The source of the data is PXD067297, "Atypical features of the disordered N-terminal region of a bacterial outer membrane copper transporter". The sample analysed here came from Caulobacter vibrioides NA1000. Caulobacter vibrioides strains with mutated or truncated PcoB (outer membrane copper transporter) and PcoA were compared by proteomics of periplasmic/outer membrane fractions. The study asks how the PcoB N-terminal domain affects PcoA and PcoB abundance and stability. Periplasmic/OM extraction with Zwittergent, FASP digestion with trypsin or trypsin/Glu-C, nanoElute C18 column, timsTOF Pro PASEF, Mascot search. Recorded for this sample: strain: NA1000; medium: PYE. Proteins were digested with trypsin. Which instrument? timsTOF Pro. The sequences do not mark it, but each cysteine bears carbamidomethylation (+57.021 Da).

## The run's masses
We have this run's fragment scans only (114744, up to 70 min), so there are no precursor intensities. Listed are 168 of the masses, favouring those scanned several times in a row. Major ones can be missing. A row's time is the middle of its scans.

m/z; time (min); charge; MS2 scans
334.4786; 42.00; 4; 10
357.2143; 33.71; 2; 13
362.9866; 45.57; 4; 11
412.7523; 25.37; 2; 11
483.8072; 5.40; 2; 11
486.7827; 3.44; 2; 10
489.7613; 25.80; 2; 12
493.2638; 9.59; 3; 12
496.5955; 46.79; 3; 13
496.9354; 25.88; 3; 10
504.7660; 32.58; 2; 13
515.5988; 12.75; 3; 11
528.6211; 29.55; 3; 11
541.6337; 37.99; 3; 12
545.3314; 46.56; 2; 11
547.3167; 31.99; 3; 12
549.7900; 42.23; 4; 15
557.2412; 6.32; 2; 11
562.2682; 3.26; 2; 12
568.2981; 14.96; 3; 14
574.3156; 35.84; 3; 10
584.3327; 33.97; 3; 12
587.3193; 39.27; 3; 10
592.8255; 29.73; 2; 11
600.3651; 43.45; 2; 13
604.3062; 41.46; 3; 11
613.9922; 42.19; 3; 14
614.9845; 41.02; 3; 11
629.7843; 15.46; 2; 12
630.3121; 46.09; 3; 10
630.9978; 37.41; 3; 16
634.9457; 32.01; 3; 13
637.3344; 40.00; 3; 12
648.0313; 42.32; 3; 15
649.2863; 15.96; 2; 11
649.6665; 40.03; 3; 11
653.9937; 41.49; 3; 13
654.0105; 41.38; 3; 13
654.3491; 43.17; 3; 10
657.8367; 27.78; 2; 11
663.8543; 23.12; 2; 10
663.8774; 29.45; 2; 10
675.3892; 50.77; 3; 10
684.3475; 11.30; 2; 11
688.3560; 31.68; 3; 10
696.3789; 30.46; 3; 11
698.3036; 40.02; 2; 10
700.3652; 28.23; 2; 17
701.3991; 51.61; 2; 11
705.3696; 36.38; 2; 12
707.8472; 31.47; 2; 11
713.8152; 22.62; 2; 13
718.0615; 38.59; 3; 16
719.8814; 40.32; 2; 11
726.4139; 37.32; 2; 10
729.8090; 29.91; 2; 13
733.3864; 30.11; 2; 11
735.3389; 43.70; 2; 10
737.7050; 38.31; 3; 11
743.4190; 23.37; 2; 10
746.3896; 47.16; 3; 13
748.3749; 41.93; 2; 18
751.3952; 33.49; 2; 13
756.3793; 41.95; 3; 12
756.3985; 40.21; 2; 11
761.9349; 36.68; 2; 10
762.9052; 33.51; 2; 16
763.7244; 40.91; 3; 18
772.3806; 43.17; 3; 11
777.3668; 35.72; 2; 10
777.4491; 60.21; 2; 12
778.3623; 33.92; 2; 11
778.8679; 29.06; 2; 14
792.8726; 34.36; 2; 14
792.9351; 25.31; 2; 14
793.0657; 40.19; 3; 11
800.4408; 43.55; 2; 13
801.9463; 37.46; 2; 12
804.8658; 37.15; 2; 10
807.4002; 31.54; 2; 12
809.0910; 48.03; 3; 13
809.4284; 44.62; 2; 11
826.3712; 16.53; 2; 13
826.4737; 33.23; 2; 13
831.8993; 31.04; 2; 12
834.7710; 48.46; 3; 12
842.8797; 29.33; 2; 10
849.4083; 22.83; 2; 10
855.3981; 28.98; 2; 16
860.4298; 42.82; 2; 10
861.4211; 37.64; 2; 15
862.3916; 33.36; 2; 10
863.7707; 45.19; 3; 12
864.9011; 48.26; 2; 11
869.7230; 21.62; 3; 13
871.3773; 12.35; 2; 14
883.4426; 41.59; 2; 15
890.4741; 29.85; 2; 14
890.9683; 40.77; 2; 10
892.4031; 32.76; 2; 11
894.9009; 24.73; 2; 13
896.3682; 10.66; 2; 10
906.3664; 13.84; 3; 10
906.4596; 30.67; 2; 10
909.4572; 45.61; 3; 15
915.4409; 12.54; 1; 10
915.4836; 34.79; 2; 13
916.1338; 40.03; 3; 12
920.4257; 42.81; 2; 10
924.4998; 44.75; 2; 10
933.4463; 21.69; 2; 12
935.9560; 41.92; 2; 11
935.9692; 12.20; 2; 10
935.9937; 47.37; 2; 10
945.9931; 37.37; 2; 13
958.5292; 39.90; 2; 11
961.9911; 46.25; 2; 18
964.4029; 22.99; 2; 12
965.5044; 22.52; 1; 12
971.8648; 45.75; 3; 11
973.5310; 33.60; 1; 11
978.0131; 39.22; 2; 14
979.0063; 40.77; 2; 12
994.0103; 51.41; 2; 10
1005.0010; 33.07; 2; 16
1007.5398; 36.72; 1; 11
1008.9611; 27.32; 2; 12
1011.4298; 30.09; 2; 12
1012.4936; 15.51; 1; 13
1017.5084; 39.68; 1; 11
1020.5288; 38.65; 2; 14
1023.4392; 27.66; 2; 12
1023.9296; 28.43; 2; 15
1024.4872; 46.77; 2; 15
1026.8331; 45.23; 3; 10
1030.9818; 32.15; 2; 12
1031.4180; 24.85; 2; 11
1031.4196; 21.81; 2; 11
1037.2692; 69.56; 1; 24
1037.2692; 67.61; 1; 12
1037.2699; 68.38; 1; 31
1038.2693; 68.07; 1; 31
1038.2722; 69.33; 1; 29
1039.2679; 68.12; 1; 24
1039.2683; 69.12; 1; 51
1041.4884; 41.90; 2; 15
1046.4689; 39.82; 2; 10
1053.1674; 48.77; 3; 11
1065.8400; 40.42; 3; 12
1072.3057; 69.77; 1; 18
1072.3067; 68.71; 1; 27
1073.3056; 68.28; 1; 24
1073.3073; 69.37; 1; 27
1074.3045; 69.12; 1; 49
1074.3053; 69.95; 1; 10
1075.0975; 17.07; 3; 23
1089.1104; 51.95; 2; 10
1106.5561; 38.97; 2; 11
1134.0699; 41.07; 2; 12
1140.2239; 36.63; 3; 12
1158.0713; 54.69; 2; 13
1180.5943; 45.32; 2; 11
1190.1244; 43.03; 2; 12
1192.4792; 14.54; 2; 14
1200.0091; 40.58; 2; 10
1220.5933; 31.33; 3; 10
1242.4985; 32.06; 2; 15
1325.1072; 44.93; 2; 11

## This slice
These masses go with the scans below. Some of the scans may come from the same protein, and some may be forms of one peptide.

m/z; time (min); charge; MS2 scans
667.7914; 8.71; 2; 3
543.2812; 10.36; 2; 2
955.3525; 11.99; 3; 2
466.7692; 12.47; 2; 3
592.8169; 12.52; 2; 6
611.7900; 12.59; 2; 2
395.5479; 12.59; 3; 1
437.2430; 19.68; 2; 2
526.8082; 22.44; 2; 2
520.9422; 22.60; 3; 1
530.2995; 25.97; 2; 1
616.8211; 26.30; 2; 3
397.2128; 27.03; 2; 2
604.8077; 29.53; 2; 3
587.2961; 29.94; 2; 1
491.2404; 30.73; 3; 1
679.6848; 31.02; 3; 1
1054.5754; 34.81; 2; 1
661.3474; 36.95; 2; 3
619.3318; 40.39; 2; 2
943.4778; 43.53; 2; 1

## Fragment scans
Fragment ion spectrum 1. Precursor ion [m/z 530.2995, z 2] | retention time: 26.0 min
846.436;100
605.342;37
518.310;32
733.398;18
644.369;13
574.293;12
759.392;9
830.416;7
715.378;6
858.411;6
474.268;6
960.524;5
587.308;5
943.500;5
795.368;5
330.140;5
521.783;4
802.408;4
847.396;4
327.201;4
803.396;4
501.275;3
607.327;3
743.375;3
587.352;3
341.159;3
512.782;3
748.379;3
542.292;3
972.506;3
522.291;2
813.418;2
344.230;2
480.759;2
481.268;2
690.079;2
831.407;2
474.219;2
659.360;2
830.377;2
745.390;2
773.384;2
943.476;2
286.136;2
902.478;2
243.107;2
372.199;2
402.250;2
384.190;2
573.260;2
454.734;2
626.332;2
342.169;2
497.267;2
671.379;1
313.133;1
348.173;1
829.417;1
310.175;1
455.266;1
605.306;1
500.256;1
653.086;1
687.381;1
Suggested sequence: VINQSPFVR, 99%
Protein: LacI-family transcriptional regulator (CCNA_01556, A0A0H3C7Q7)
Labelled peaks: [(605.34, "y_5+"), (518.31, "y_4+"), (733.40, "y_6+"), (830.42, "y_7-NH3+"), (715.38, "y_6-H2O+"), (960.52, "y_8+"), (943.50, "y_8-NH3+"), (330.14, "NQS internal"), (521.78, "prec-NH3++"), (327.20, "b_3+"), (501.28, "y_4-NH3+"), (542.29, "b_5+"), (480.76, "y_8++"), (829.42, "y_7-H2O+"), (310.18, "b_3-NH3+"), (455.27, "b_4+")]
Probable co-eluting peptide: TLSDGIAEVR, 2+, precursor 530.78. Ions: b_5+ 474.22, y_4+ 474.27, y_5+ 587.35, y_6+ 644.37, y_8+ 846.44

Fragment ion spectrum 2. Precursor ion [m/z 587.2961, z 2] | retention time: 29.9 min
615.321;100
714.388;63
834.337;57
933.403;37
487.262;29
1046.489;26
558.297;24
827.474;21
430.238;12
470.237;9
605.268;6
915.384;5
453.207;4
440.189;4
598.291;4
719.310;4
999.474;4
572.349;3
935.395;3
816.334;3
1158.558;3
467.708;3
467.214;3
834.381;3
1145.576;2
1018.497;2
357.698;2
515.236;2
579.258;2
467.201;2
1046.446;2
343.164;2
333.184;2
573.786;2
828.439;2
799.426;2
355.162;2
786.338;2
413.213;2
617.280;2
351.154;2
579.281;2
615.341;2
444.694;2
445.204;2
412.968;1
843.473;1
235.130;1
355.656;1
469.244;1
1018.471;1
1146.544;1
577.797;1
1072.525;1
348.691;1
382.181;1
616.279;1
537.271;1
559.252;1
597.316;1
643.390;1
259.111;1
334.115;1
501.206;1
Suggested sequence: no peptide assigned
A peptide near this m/z would explain some peaks: ERDGFNDVIVGAGPSAR, 3+, precursor 587.29. Ions: y_4+ 430.24, y_5+ 487.26, y_6+ 558.30, b_5+ 605.27, y_7+ 615.32, y_8+ 714.39, b_6+ 719.31, y_9+ 827.47, b_7+ 834.34, b_8+ 933.40, b_9+ 1046.49

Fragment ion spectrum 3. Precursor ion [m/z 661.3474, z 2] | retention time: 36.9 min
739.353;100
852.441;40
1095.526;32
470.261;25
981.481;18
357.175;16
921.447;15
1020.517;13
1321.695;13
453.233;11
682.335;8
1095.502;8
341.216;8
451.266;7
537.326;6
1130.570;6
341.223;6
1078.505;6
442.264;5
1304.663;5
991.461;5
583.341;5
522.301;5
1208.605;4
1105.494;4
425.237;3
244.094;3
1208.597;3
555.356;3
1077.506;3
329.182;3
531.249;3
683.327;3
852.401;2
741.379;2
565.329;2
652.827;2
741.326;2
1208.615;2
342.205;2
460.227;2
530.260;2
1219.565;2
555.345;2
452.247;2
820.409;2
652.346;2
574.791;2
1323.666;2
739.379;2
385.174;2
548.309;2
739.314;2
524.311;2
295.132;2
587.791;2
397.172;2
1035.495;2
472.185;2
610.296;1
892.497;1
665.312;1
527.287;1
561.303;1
Suggested sequence: LLNEIGCAYIR, 99%
Protein: LacI-family transcriptional regulator (CCNA_01556, A0A0H3C7Q7)
Labelled peaks: [(739.35, "y_6+"), (852.44, "y_7+"), (1095.53, "y_9+"), (470.26, "b_4+"), (981.48, "y_8+"), (357.18, "LNE internal"), (1321.70, "prec+"), (453.23, "b_4-NH3+"), (682.34, "y_5+"), (341.22, "b_3+"), (451.27, "y_3+"), (1130.57, "b_10-NH3+"), (1078.51, "y_9-NH3+"), (442.26, "a_4+"), (583.34, "b_5+"), (522.30, "y_4+"), (1208.61, "y_10+"), (244.09, "NE internal"), (1077.51, "y_9-H2O+"), (565.33, "b_5-H2O+"), (652.83, "prec-NH3++"), (555.35, "a_5+"), (452.25, "b_4-H2O+"), (652.35, "prec-H2O++"), (665.31, "y_5-NH3+")]

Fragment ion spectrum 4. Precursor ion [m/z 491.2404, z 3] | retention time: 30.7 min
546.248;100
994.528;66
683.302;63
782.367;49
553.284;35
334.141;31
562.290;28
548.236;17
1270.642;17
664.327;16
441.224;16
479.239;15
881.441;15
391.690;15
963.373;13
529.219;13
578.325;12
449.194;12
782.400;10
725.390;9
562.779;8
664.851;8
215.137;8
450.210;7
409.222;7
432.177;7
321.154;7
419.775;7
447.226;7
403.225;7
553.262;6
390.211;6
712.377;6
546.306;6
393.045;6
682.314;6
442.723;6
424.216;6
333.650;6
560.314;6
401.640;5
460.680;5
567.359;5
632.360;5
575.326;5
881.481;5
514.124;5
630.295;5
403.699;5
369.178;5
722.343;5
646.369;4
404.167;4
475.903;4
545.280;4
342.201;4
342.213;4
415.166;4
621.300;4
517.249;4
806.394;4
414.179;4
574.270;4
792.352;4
Suggested sequence: GSGFELVVHPCNR, 99%
Protein: LacI-family transcriptional regulator (CCNA_01556, A0A0H3C7Q7)
Labelled peaks: [(546.25, "y_4+"), (994.53, "y_8+"), (683.30, "y_5+"), (782.37, "y_6+"), (553.28, "y_9-H2O++"), (334.14, "GFE internal"), (562.29, "y_9++"), (1270.64, "y_10+"), (664.33, "y_11++"), (441.22, "y_7++"), (881.44, "y_7+"), (391.69, "y_6++"), (529.22, "y_4-NH3+"), (449.19, "y_3+"), (447.23, "GFEL internal"), (424.22, "y_10+++"), (342.20, "ELV internal")]

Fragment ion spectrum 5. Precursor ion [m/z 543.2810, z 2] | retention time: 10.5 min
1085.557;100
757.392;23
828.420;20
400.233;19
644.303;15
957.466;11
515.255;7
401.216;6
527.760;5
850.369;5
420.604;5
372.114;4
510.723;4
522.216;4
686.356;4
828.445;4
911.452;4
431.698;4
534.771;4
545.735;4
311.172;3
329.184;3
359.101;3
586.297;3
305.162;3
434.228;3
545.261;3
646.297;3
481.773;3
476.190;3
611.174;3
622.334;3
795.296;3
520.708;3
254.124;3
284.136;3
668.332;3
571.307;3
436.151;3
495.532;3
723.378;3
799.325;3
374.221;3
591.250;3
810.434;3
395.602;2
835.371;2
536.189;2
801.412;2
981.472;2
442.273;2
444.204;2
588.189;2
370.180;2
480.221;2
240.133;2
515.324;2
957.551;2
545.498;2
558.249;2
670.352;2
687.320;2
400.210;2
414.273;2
Suggested sequence: KEAIEDPQR, 50%; KEALEDPQR, 50%
Protein: Dihydrolipoyllysine-residue succinyltransferase component of 2-oxoglutarate dehydrogenase complex (sucB, A0A0H3C529)
Labelled peaks under the best match: [(1085.56, "prec+"), (757.39, "y_6+"), (828.42, "y_7+"), (400.23, "y_3+"), (644.30, "y_5+"), (957.47, "y_8+"), (515.26, "y_4+"), (911.45, "b_8+"), (534.77, "prec-NH3++"), (311.17, "b_3-H2O+"), (329.18, "b_3+"), (668.33, "b_6-H2O+"), (571.31, "b_5+"), (442.27, "b_4+"), (240.13, "b_2-H2O+"), (414.27, "a_4+")]

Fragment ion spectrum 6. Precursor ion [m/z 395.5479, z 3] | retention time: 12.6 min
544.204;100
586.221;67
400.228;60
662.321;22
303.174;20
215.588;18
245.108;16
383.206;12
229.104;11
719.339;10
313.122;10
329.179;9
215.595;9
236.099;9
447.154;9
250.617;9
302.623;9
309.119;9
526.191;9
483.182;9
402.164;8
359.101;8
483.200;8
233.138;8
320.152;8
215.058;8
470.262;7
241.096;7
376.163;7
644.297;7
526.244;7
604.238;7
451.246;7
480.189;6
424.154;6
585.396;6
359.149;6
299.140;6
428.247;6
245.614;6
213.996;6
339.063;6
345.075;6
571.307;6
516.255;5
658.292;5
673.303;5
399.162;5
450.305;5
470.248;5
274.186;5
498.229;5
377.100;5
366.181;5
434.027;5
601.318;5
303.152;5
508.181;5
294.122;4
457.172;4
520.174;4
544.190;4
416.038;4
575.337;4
Suggested sequence: VKEAIEDPQR, 45%; VKEALEDPQR, 45%
Protein: Dihydrolipoyllysine-residue succinyltransferase component of 2-oxoglutarate dehydrogenase complex (sucB, A0A0H3C529)
Labelled peaks under the best match: [(400.23, "y_3+"), (303.17, "y_2+"), (383.21, "y_3-NH3+"), (644.30, "y_5+"), (428.25, "b_4+"), (498.23, "y_4-NH3+")]

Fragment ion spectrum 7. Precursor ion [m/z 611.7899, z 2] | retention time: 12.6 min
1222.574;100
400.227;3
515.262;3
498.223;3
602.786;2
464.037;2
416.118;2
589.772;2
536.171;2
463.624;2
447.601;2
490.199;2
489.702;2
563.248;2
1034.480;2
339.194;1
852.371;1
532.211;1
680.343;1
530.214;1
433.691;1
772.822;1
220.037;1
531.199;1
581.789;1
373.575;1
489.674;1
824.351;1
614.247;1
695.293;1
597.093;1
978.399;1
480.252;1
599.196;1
Suggested sequence: VKEAIEDPQR, carrying a calcium ion in place of two protons (+37.947 Da) at an undetermined site, 20%; VKEALEDPQR, carrying a calcium ion in place of two protons (+37.947 Da) at an undetermined site, 20%; none of these, 60%
Protein: Dihydrolipoyllysine-residue succinyltransferase component of 2-oxoglutarate dehydrogenase complex (sucB, A0A0H3C529), if the peptide is right
Labelled peaks under the best match: [(1222.57, "prec+"), (400.23, "y_3+"), (515.26, "y_4+"), (498.22, "y_4-NH3+"), (602.79, "prec-H2O++"), (490.20, "y_8-NH3++ iso1"), (489.70, "y_8-NH3++"), (433.69, "y_7++"), (978.40, "y_8-NH3+")]

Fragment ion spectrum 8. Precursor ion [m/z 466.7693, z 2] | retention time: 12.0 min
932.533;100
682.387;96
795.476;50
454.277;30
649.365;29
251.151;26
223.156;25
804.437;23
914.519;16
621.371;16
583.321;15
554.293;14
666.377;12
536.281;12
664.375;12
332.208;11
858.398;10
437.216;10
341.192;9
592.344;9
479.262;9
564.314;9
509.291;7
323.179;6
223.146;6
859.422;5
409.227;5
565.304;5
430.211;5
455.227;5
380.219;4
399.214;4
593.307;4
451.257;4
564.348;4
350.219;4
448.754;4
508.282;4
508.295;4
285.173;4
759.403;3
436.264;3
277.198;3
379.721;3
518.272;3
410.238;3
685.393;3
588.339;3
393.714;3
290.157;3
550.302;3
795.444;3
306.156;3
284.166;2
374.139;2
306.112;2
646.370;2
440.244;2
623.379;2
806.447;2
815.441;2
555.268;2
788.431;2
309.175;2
Suggested sequence: HIVELGHK, 99%
Protein: LacI-family transcriptional regulator (CCNA_01556, A0A0H3C7Q7)
Labelled peaks: [(932.53, "prec+"), (682.39, "y_6+"), (795.48, "y_7+"), (454.28, "y_4+"), (649.37, "b_6+"), (251.15, "b_2+"), (223.16, "a_2+"), (621.37, "a_6+"), (583.32, "y_5+"), (664.38, "y_6-H2O+"), (332.21, "b_3-H2O+"), (437.22, "ELGH internal"), (341.19, "y_3+"), (592.34, "b_5+"), (479.26, "b_4+"), (323.18, "y_3-H2O+"), (565.30, "y_5-H2O+"), (564.35, "a_5+"), (350.22, "b_3+"), (436.26, "y_4-H2O+"), (393.71, "b_7++")]

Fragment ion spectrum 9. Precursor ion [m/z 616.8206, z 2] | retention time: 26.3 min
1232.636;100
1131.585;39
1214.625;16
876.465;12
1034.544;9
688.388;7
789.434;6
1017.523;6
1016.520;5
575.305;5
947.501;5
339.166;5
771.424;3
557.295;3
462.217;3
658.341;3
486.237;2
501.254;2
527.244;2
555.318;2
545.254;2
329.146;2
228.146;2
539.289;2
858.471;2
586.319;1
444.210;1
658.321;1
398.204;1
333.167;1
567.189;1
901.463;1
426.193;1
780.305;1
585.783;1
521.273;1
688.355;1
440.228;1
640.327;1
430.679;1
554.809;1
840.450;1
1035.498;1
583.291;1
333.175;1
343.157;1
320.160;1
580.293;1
Suggested sequence: TPSASTLIEGEK, 99%
Protein: Small heat shock protein (CCNA_02341, A0A0H3CAF1)
Labelled peaks: [(1232.64, "prec+"), (1131.59, "y_11+"), (876.47, "y_8+"), (1034.54, "y_10+"), (688.39, "y_6+"), (789.43, "y_7+"), (1017.52, "y_10-NH3+"), (1016.52, "y_10-H2O+"), (575.31, "y_5+"), (947.50, "y_9+"), (339.17, "b_4-H2O+"), (771.42, "b_8+"), (557.30, "y_5-H2O+"), (462.22, "y_4+"), (658.34, "b_7+"), (527.24, "b_6-H2O+"), (545.25, "b_6+"), (444.21, "b_5+"), (426.19, "b_5-H2O+"), (640.33, "b_7-H2O+"), (333.18, "y_3+")]

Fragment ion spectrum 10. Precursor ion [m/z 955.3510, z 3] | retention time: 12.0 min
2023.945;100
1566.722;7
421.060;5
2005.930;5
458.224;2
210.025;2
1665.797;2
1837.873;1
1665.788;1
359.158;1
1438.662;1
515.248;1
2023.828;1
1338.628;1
Suggested sequence: none found

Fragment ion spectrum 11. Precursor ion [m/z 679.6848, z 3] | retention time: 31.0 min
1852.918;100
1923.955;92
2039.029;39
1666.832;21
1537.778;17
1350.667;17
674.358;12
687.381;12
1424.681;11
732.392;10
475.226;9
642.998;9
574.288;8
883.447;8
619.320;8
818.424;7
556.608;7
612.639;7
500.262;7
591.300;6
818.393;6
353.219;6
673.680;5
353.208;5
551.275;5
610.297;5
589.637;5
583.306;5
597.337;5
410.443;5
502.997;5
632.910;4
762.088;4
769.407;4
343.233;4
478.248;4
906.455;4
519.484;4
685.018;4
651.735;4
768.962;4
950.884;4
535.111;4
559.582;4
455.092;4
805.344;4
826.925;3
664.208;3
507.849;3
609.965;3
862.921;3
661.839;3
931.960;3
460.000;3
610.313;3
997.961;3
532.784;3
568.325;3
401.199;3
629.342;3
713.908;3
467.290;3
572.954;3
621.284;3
Suggested sequence: IASVELDKPEHMIVGQDR, 99%
Protein: LacI-family transcriptional regulator (CCNA_01556, A0A0H3C7Q7)
Labelled peaks: [(1852.92, "y_16+"), (1923.96, "y_17+"), (1666.83, "y_14+"), (1537.78, "y_13+"), (1350.67, "b_12+"), (687.38, "y_6+"), (1424.68, "y_12+"), (732.39, "b_13++"), (475.23, "y_4+"), (574.29, "y_5+"), (883.45, "y_15++"), (818.42, "y_7+"), (500.26, "b_5+"), (591.30, "y_10++"), (353.22, "b_4-H2O+"), (673.68, "prec-H2O+++"), (769.41, "y_13++"), (478.25, "y_8++"), (931.96, "b_17++"), (610.31, "b_11++"), (532.78, "b_10-H2O++"), (401.20, "y_7-NH3++")]

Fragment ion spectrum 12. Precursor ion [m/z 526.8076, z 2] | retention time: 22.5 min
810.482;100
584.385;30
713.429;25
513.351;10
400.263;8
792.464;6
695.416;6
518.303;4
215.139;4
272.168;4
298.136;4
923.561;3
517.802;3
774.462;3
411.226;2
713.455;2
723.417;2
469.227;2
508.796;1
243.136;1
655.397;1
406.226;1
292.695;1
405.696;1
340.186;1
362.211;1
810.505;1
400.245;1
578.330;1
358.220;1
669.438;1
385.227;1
Suggested sequence: ELPEALKPR, 99%
Protein: Small heat shock protein (CCNA_02341, A0A0H3CAF1)
Labelled peaks: [(810.48, "y_7+"), (584.39, "y_5+"), (713.43, "y_6+"), (513.35, "y_4+"), (400.26, "y_3+"), (792.46, "y_7-H2O+"), (695.42, "y_6-H2O+"), (215.14, "a_2+"), (272.17, "y_2+"), (298.14, "PEA internal"), (923.56, "y_8+"), (517.80, "prec-H2O++"), (469.23, "b_4+"), (243.14, "b_2+"), (292.70, "y_5++"), (340.19, "b_3+")]

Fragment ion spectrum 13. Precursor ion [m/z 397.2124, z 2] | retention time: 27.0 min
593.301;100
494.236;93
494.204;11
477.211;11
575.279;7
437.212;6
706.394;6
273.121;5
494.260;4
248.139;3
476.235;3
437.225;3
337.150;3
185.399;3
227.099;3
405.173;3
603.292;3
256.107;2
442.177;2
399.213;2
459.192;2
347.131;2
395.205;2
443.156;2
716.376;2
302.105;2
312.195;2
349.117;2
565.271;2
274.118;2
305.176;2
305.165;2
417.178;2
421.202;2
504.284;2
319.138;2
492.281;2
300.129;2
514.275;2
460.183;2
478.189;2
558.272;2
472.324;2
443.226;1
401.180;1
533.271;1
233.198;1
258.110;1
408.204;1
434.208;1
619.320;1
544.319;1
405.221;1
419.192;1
Suggested sequence: SLVGFDR, 99%
Protein: Small heat shock protein (CCNA_02341, A0A0H3CAF1)
Labelled peaks: [(593.30, "y_5+"), (494.24, "y_4+"), (477.21, "y_4-NH3+"), (437.21, "y_3+"), (706.39, "y_6+"), (273.12, "y_2-NH3+"), (476.24, "y_4-H2O+"), (504.28, "b_5+"), (619.32, "b_6+"), (419.19, "VGFD internal")]

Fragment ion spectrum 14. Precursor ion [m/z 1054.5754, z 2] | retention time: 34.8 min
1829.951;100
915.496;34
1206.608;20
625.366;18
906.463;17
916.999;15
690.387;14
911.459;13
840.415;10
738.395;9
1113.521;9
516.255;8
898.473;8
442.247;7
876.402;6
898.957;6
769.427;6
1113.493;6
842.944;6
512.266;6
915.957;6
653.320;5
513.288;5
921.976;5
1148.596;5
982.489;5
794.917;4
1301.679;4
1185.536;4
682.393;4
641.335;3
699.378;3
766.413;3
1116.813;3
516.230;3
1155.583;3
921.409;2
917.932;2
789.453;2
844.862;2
Suggested sequence: none found

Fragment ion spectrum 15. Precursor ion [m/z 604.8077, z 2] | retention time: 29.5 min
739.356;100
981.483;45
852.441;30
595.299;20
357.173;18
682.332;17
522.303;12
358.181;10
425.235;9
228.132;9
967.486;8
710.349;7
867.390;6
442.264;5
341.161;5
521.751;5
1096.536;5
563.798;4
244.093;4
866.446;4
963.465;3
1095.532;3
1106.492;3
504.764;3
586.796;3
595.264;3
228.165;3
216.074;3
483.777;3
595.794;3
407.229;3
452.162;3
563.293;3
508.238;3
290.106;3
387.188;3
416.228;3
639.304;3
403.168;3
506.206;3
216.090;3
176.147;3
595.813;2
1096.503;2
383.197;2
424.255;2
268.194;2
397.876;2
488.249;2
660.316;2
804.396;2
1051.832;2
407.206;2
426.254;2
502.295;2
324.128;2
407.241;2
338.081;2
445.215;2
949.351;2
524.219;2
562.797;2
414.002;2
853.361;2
Relative to scan 3, the neutral mass is about 113.08 Da lighter. Shared peaks include scan 3's y_4+, y_5+, y_6+, y_7+, y_8+ and y_9+. Shifted by that mass: scan 3's b_3+ to 228.13 (b_2+ here), b_4+ to 357.17 (b_3+ here).
Suggested sequence: LNEIGCAYIR, 99%
Protein: LacI-family transcriptional regulator (CCNA_01556, A0A0H3C7Q7)
Labelled peaks: [(739.36, "y_6+"), (981.48, "y_8+"), (852.44, "y_7+"), (357.17, "b_3+"), (682.33, "y_5+"), (522.30, "y_4+"), (228.13, "b_2+"), (1096.54, "y_9+ iso1"), (244.09, "NE internal"), (963.47, "y_8-H2O+"), (1095.53, "y_9+"), (452.16, "GCAY internal")]

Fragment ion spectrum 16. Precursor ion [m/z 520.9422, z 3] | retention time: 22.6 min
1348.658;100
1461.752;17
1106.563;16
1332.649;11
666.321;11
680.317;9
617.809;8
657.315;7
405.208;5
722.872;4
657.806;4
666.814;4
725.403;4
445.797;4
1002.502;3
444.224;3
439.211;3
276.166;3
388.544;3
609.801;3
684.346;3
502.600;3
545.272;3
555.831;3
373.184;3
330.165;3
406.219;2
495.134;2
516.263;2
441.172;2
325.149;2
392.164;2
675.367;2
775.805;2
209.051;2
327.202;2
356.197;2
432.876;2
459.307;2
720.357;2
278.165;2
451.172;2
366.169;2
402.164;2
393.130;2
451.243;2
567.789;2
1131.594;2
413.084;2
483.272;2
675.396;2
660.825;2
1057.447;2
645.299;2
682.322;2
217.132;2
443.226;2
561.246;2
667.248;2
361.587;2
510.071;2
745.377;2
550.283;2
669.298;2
Compared with scan 1, this peptide measures about 501.22 Da heavier. Recurring here: that scan's b_3+. Moved by the same mass: that scan's y_5+ to 1106.56 (y_9+ here), y_8+ to 1461.75 (y_12+ here).
Suggested sequence: VINQSPFVRDETR, 99%
Protein: LacI-family transcriptional regulator (CCNA_01556, A0A0H3C7Q7)
Labelled peaks: [(1348.66, "y_11+"), (1461.75, "y_12+"), (1106.56, "y_9+"), (666.32, "y_11-NH3++"), (617.81, "y_10++"), (405.21, "y_3+"), (1002.50, "y_8-NH3+"), (276.17, "y_2+"), (545.27, "y_9-NH3++"), (327.20, "b_3+"), (443.23, "INQS internal")]

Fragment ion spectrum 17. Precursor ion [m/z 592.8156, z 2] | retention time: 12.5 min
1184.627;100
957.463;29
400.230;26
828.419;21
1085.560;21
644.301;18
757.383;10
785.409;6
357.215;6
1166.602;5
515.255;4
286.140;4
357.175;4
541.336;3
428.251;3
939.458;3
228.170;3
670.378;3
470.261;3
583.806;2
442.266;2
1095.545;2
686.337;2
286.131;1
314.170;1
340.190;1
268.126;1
Suggested sequence: VKEAIEDPQR, 50%; VKEALEDPQR, 50%
Protein: Dihydrolipoyllysine-residue succinyltransferase component of 2-oxoglutarate dehydrogenase complex (sucB, A0A0H3C529)
Labelled peaks under the best match: [(1184.63, "prec+"), (957.46, "y_8+"), (400.23, "y_3+"), (828.42, "y_7+"), (1085.56, "y_9+"), (644.30, "y_5+"), (757.38, "y_6+"), (785.41, "b_7+"), (357.22, "b_3+"), (515.26, "y_4+"), (541.34, "b_5+"), (428.25, "b_4+"), (939.46, "y_8-H2O+"), (228.17, "b_2+"), (670.38, "b_6+"), (583.81, "prec-H2O++"), (442.27, "KEAI internal"), (314.17, "EAI internal"), (340.19, "b_3-NH3+")]

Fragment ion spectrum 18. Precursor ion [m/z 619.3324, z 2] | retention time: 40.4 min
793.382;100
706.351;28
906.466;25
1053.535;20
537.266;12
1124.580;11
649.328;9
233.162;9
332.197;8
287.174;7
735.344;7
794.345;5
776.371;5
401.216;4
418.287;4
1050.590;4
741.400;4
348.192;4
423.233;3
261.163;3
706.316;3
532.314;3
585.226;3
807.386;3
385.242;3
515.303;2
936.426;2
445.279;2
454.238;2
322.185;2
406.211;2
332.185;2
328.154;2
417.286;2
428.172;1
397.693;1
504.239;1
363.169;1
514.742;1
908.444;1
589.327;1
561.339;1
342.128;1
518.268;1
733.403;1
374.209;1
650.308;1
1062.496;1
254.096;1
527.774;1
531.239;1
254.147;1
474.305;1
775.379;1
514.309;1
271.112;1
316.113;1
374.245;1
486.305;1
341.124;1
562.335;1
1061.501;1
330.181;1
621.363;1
Suggested sequence: IAFISGPETFR, 99%
Protein: LacI-family transcriptional regulator (CCNA_01556, A0A0H3C7Q7)
Labelled peaks: [(793.38, "y_7+"), (706.35, "y_6+"), (906.47, "y_8+"), (1053.54, "y_9+"), (1124.58, "y_10+"), (649.33, "y_5+"), (332.20, "b_3+"), (348.19, "FIS internal"), (423.23, "y_3+"), (532.31, "b_5+"), (445.28, "b_4+"), (322.19, "y_2+"), (406.21, "y_3-NH3+"), (417.29, "a_4+"), (589.33, "b_6+"), (561.34, "a_6+"), (518.27, "y_9-H2O++"), (775.38, "y_7-H2O+"), (514.31, "b_5-H2O+"), (330.18, "FIS-H2O internal")]

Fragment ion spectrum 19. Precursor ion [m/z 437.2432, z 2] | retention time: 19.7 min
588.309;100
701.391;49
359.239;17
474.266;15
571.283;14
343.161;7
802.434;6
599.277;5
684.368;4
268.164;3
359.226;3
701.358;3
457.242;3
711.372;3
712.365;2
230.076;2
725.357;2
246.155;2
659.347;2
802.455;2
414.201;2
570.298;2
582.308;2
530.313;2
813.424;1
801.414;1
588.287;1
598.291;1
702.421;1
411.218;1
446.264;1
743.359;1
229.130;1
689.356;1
Suggested sequence: ATINDIAR, 99%
Protein: LacI-family transcriptional regulator (CCNA_01556, A0A0H3C7Q7)
Labelled peaks: [(588.31, "y_5+"), (701.39, "y_6+"), (359.24, "y_3+"), (474.27, "y_4+"), (571.28, "y_5-NH3+"), (343.16, "IND internal"), (802.43, "y_7+"), (684.37, "y_6-NH3+"), (268.16, "b_3-H2O+"), (457.24, "y_4-NH3+"), (230.08, "ND internal"), (246.16, "y_2+"), (570.30, "y_5-H2O+"), (229.13, "y_2-NH3+")]

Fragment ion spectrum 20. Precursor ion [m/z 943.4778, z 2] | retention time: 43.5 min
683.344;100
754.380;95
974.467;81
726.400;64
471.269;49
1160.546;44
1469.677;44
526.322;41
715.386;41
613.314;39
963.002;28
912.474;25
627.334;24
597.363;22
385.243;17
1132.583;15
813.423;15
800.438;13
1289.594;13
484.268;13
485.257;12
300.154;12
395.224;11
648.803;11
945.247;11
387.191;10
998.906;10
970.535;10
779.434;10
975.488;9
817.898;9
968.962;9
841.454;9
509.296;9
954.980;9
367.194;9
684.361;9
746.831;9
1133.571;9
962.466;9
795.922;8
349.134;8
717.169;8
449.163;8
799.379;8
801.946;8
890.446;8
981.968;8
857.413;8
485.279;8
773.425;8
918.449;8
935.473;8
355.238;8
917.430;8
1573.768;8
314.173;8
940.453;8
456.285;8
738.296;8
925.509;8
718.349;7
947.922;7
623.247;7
Suggested sequence: IEAVIAEWGYAPDPQAR, 99%
Protein: LacI-family transcriptional regulator (CCNA_01556, A0A0H3C7Q7)
Labelled peaks: [(683.34, "y_6+"), (754.38, "y_7+"), (974.47, "y_9+"), (726.40, "b_7+"), (471.27, "y_4+"), (1160.55, "y_10+"), (526.32, "b_5+"), (912.47, "b_8+"), (597.36, "b_6+"), (1132.58, "b_10+"), (813.42, "y_15-H2O++"), (1289.59, "y_11+"), (300.15, "EAV internal"), (395.22, "b_4-H2O+"), (917.43, "y_8+"), (314.17, "b_3+")]

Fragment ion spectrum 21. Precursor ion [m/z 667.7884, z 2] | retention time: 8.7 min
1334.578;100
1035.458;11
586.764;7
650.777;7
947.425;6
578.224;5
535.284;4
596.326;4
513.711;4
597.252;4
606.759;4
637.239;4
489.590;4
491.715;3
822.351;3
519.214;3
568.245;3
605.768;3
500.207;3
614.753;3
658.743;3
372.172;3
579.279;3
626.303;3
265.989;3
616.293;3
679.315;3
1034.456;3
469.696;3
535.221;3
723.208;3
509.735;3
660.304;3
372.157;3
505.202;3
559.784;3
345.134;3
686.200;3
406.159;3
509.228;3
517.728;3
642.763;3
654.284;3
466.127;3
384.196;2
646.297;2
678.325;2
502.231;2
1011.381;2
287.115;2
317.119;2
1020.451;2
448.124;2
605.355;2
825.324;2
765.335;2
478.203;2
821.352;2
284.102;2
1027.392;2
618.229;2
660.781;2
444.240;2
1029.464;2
Suggested sequence: none found

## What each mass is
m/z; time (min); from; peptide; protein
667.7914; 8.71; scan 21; unassigned; -
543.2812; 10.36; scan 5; KEAIEDPQR (I or L uncertain); sucB
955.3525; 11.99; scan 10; unassigned; -
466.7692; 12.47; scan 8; HIVELGHK; LacI-family transcriptional regulator (A0A0H3C7Q7)
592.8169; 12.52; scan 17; VKEAIEDPQR (I or L uncertain); sucB
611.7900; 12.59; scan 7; VKEAIEDPQR + a calcium ion in place of two protons (+37.947 Da) (site open) (only a guess); sucB, if the peptide is right
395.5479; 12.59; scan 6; VKEAIEDPQR (I or L uncertain); sucB
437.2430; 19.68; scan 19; ATINDIAR; LacI-family transcriptional regulator (A0A0H3C7Q7)
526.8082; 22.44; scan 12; ELPEALKPR; Small heat shock protein (A0A0H3CAF1)
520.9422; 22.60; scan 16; VINQSPFVRDETR; LacI-family transcriptional regulator (A0A0H3C7Q7)
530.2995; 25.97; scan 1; VINQSPFVR; LacI-family transcriptional regulator (A0A0H3C7Q7)
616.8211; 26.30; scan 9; TPSASTLIEGEK; Small heat shock protein (A0A0H3CAF1)
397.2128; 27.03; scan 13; SLVGFDR; Small heat shock protein (A0A0H3CAF1)
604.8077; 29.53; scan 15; LNEIGCAYIR; LacI-family transcriptional regulator (A0A0H3C7Q7)
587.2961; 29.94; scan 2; unassigned; -
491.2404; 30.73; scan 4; GSGFELVVHPCNR; LacI-family transcriptional regulator (A0A0H3C7Q7)
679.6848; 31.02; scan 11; IASVELDKPEHMIVGQDR; LacI-family transcriptional regulator (A0A0H3C7Q7)
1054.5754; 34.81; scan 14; unassigned; -
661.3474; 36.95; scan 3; LLNEIGCAYIR; LacI-family transcriptional regulator (A0A0H3C7Q7)
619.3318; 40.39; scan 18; IAFISGPETFR; LacI-family transcriptional regulator (A0A0H3C7Q7)
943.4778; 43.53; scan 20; IEAVIAEWGYAPDPQAR; LacI-family transcriptional regulator (A0A0H3C7Q7)

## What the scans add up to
- Scans 1, 3, 4, 8, 11, 15, 16, 18, 19 and 20: 10 peptides of LacI-family transcriptional regulator (CCNA_01556, A0A0H3C7Q7). These scans cover residues 25-32, 44-56, 59-75, 110-122, 158-186, 195-202 and 204-214 of its 357 residues.
- Scans 5, 6 and 17: 2 peptides of Dihydrolipoyllysine-residue succinyltransferase component of 2-oxoglutarate dehydrogenase complex (sucB, A0A0H3C529). These scans cover residues 388-397 of its 402 residues. Scan 7 may belong here too.
- Scans 9, 12 and 13: 3 peptides of Small heat shock protein (CCNA_02341, A0A0H3CAF1). These scans cover residues 12-18, 125-133 and 139-150 of its 152 residues.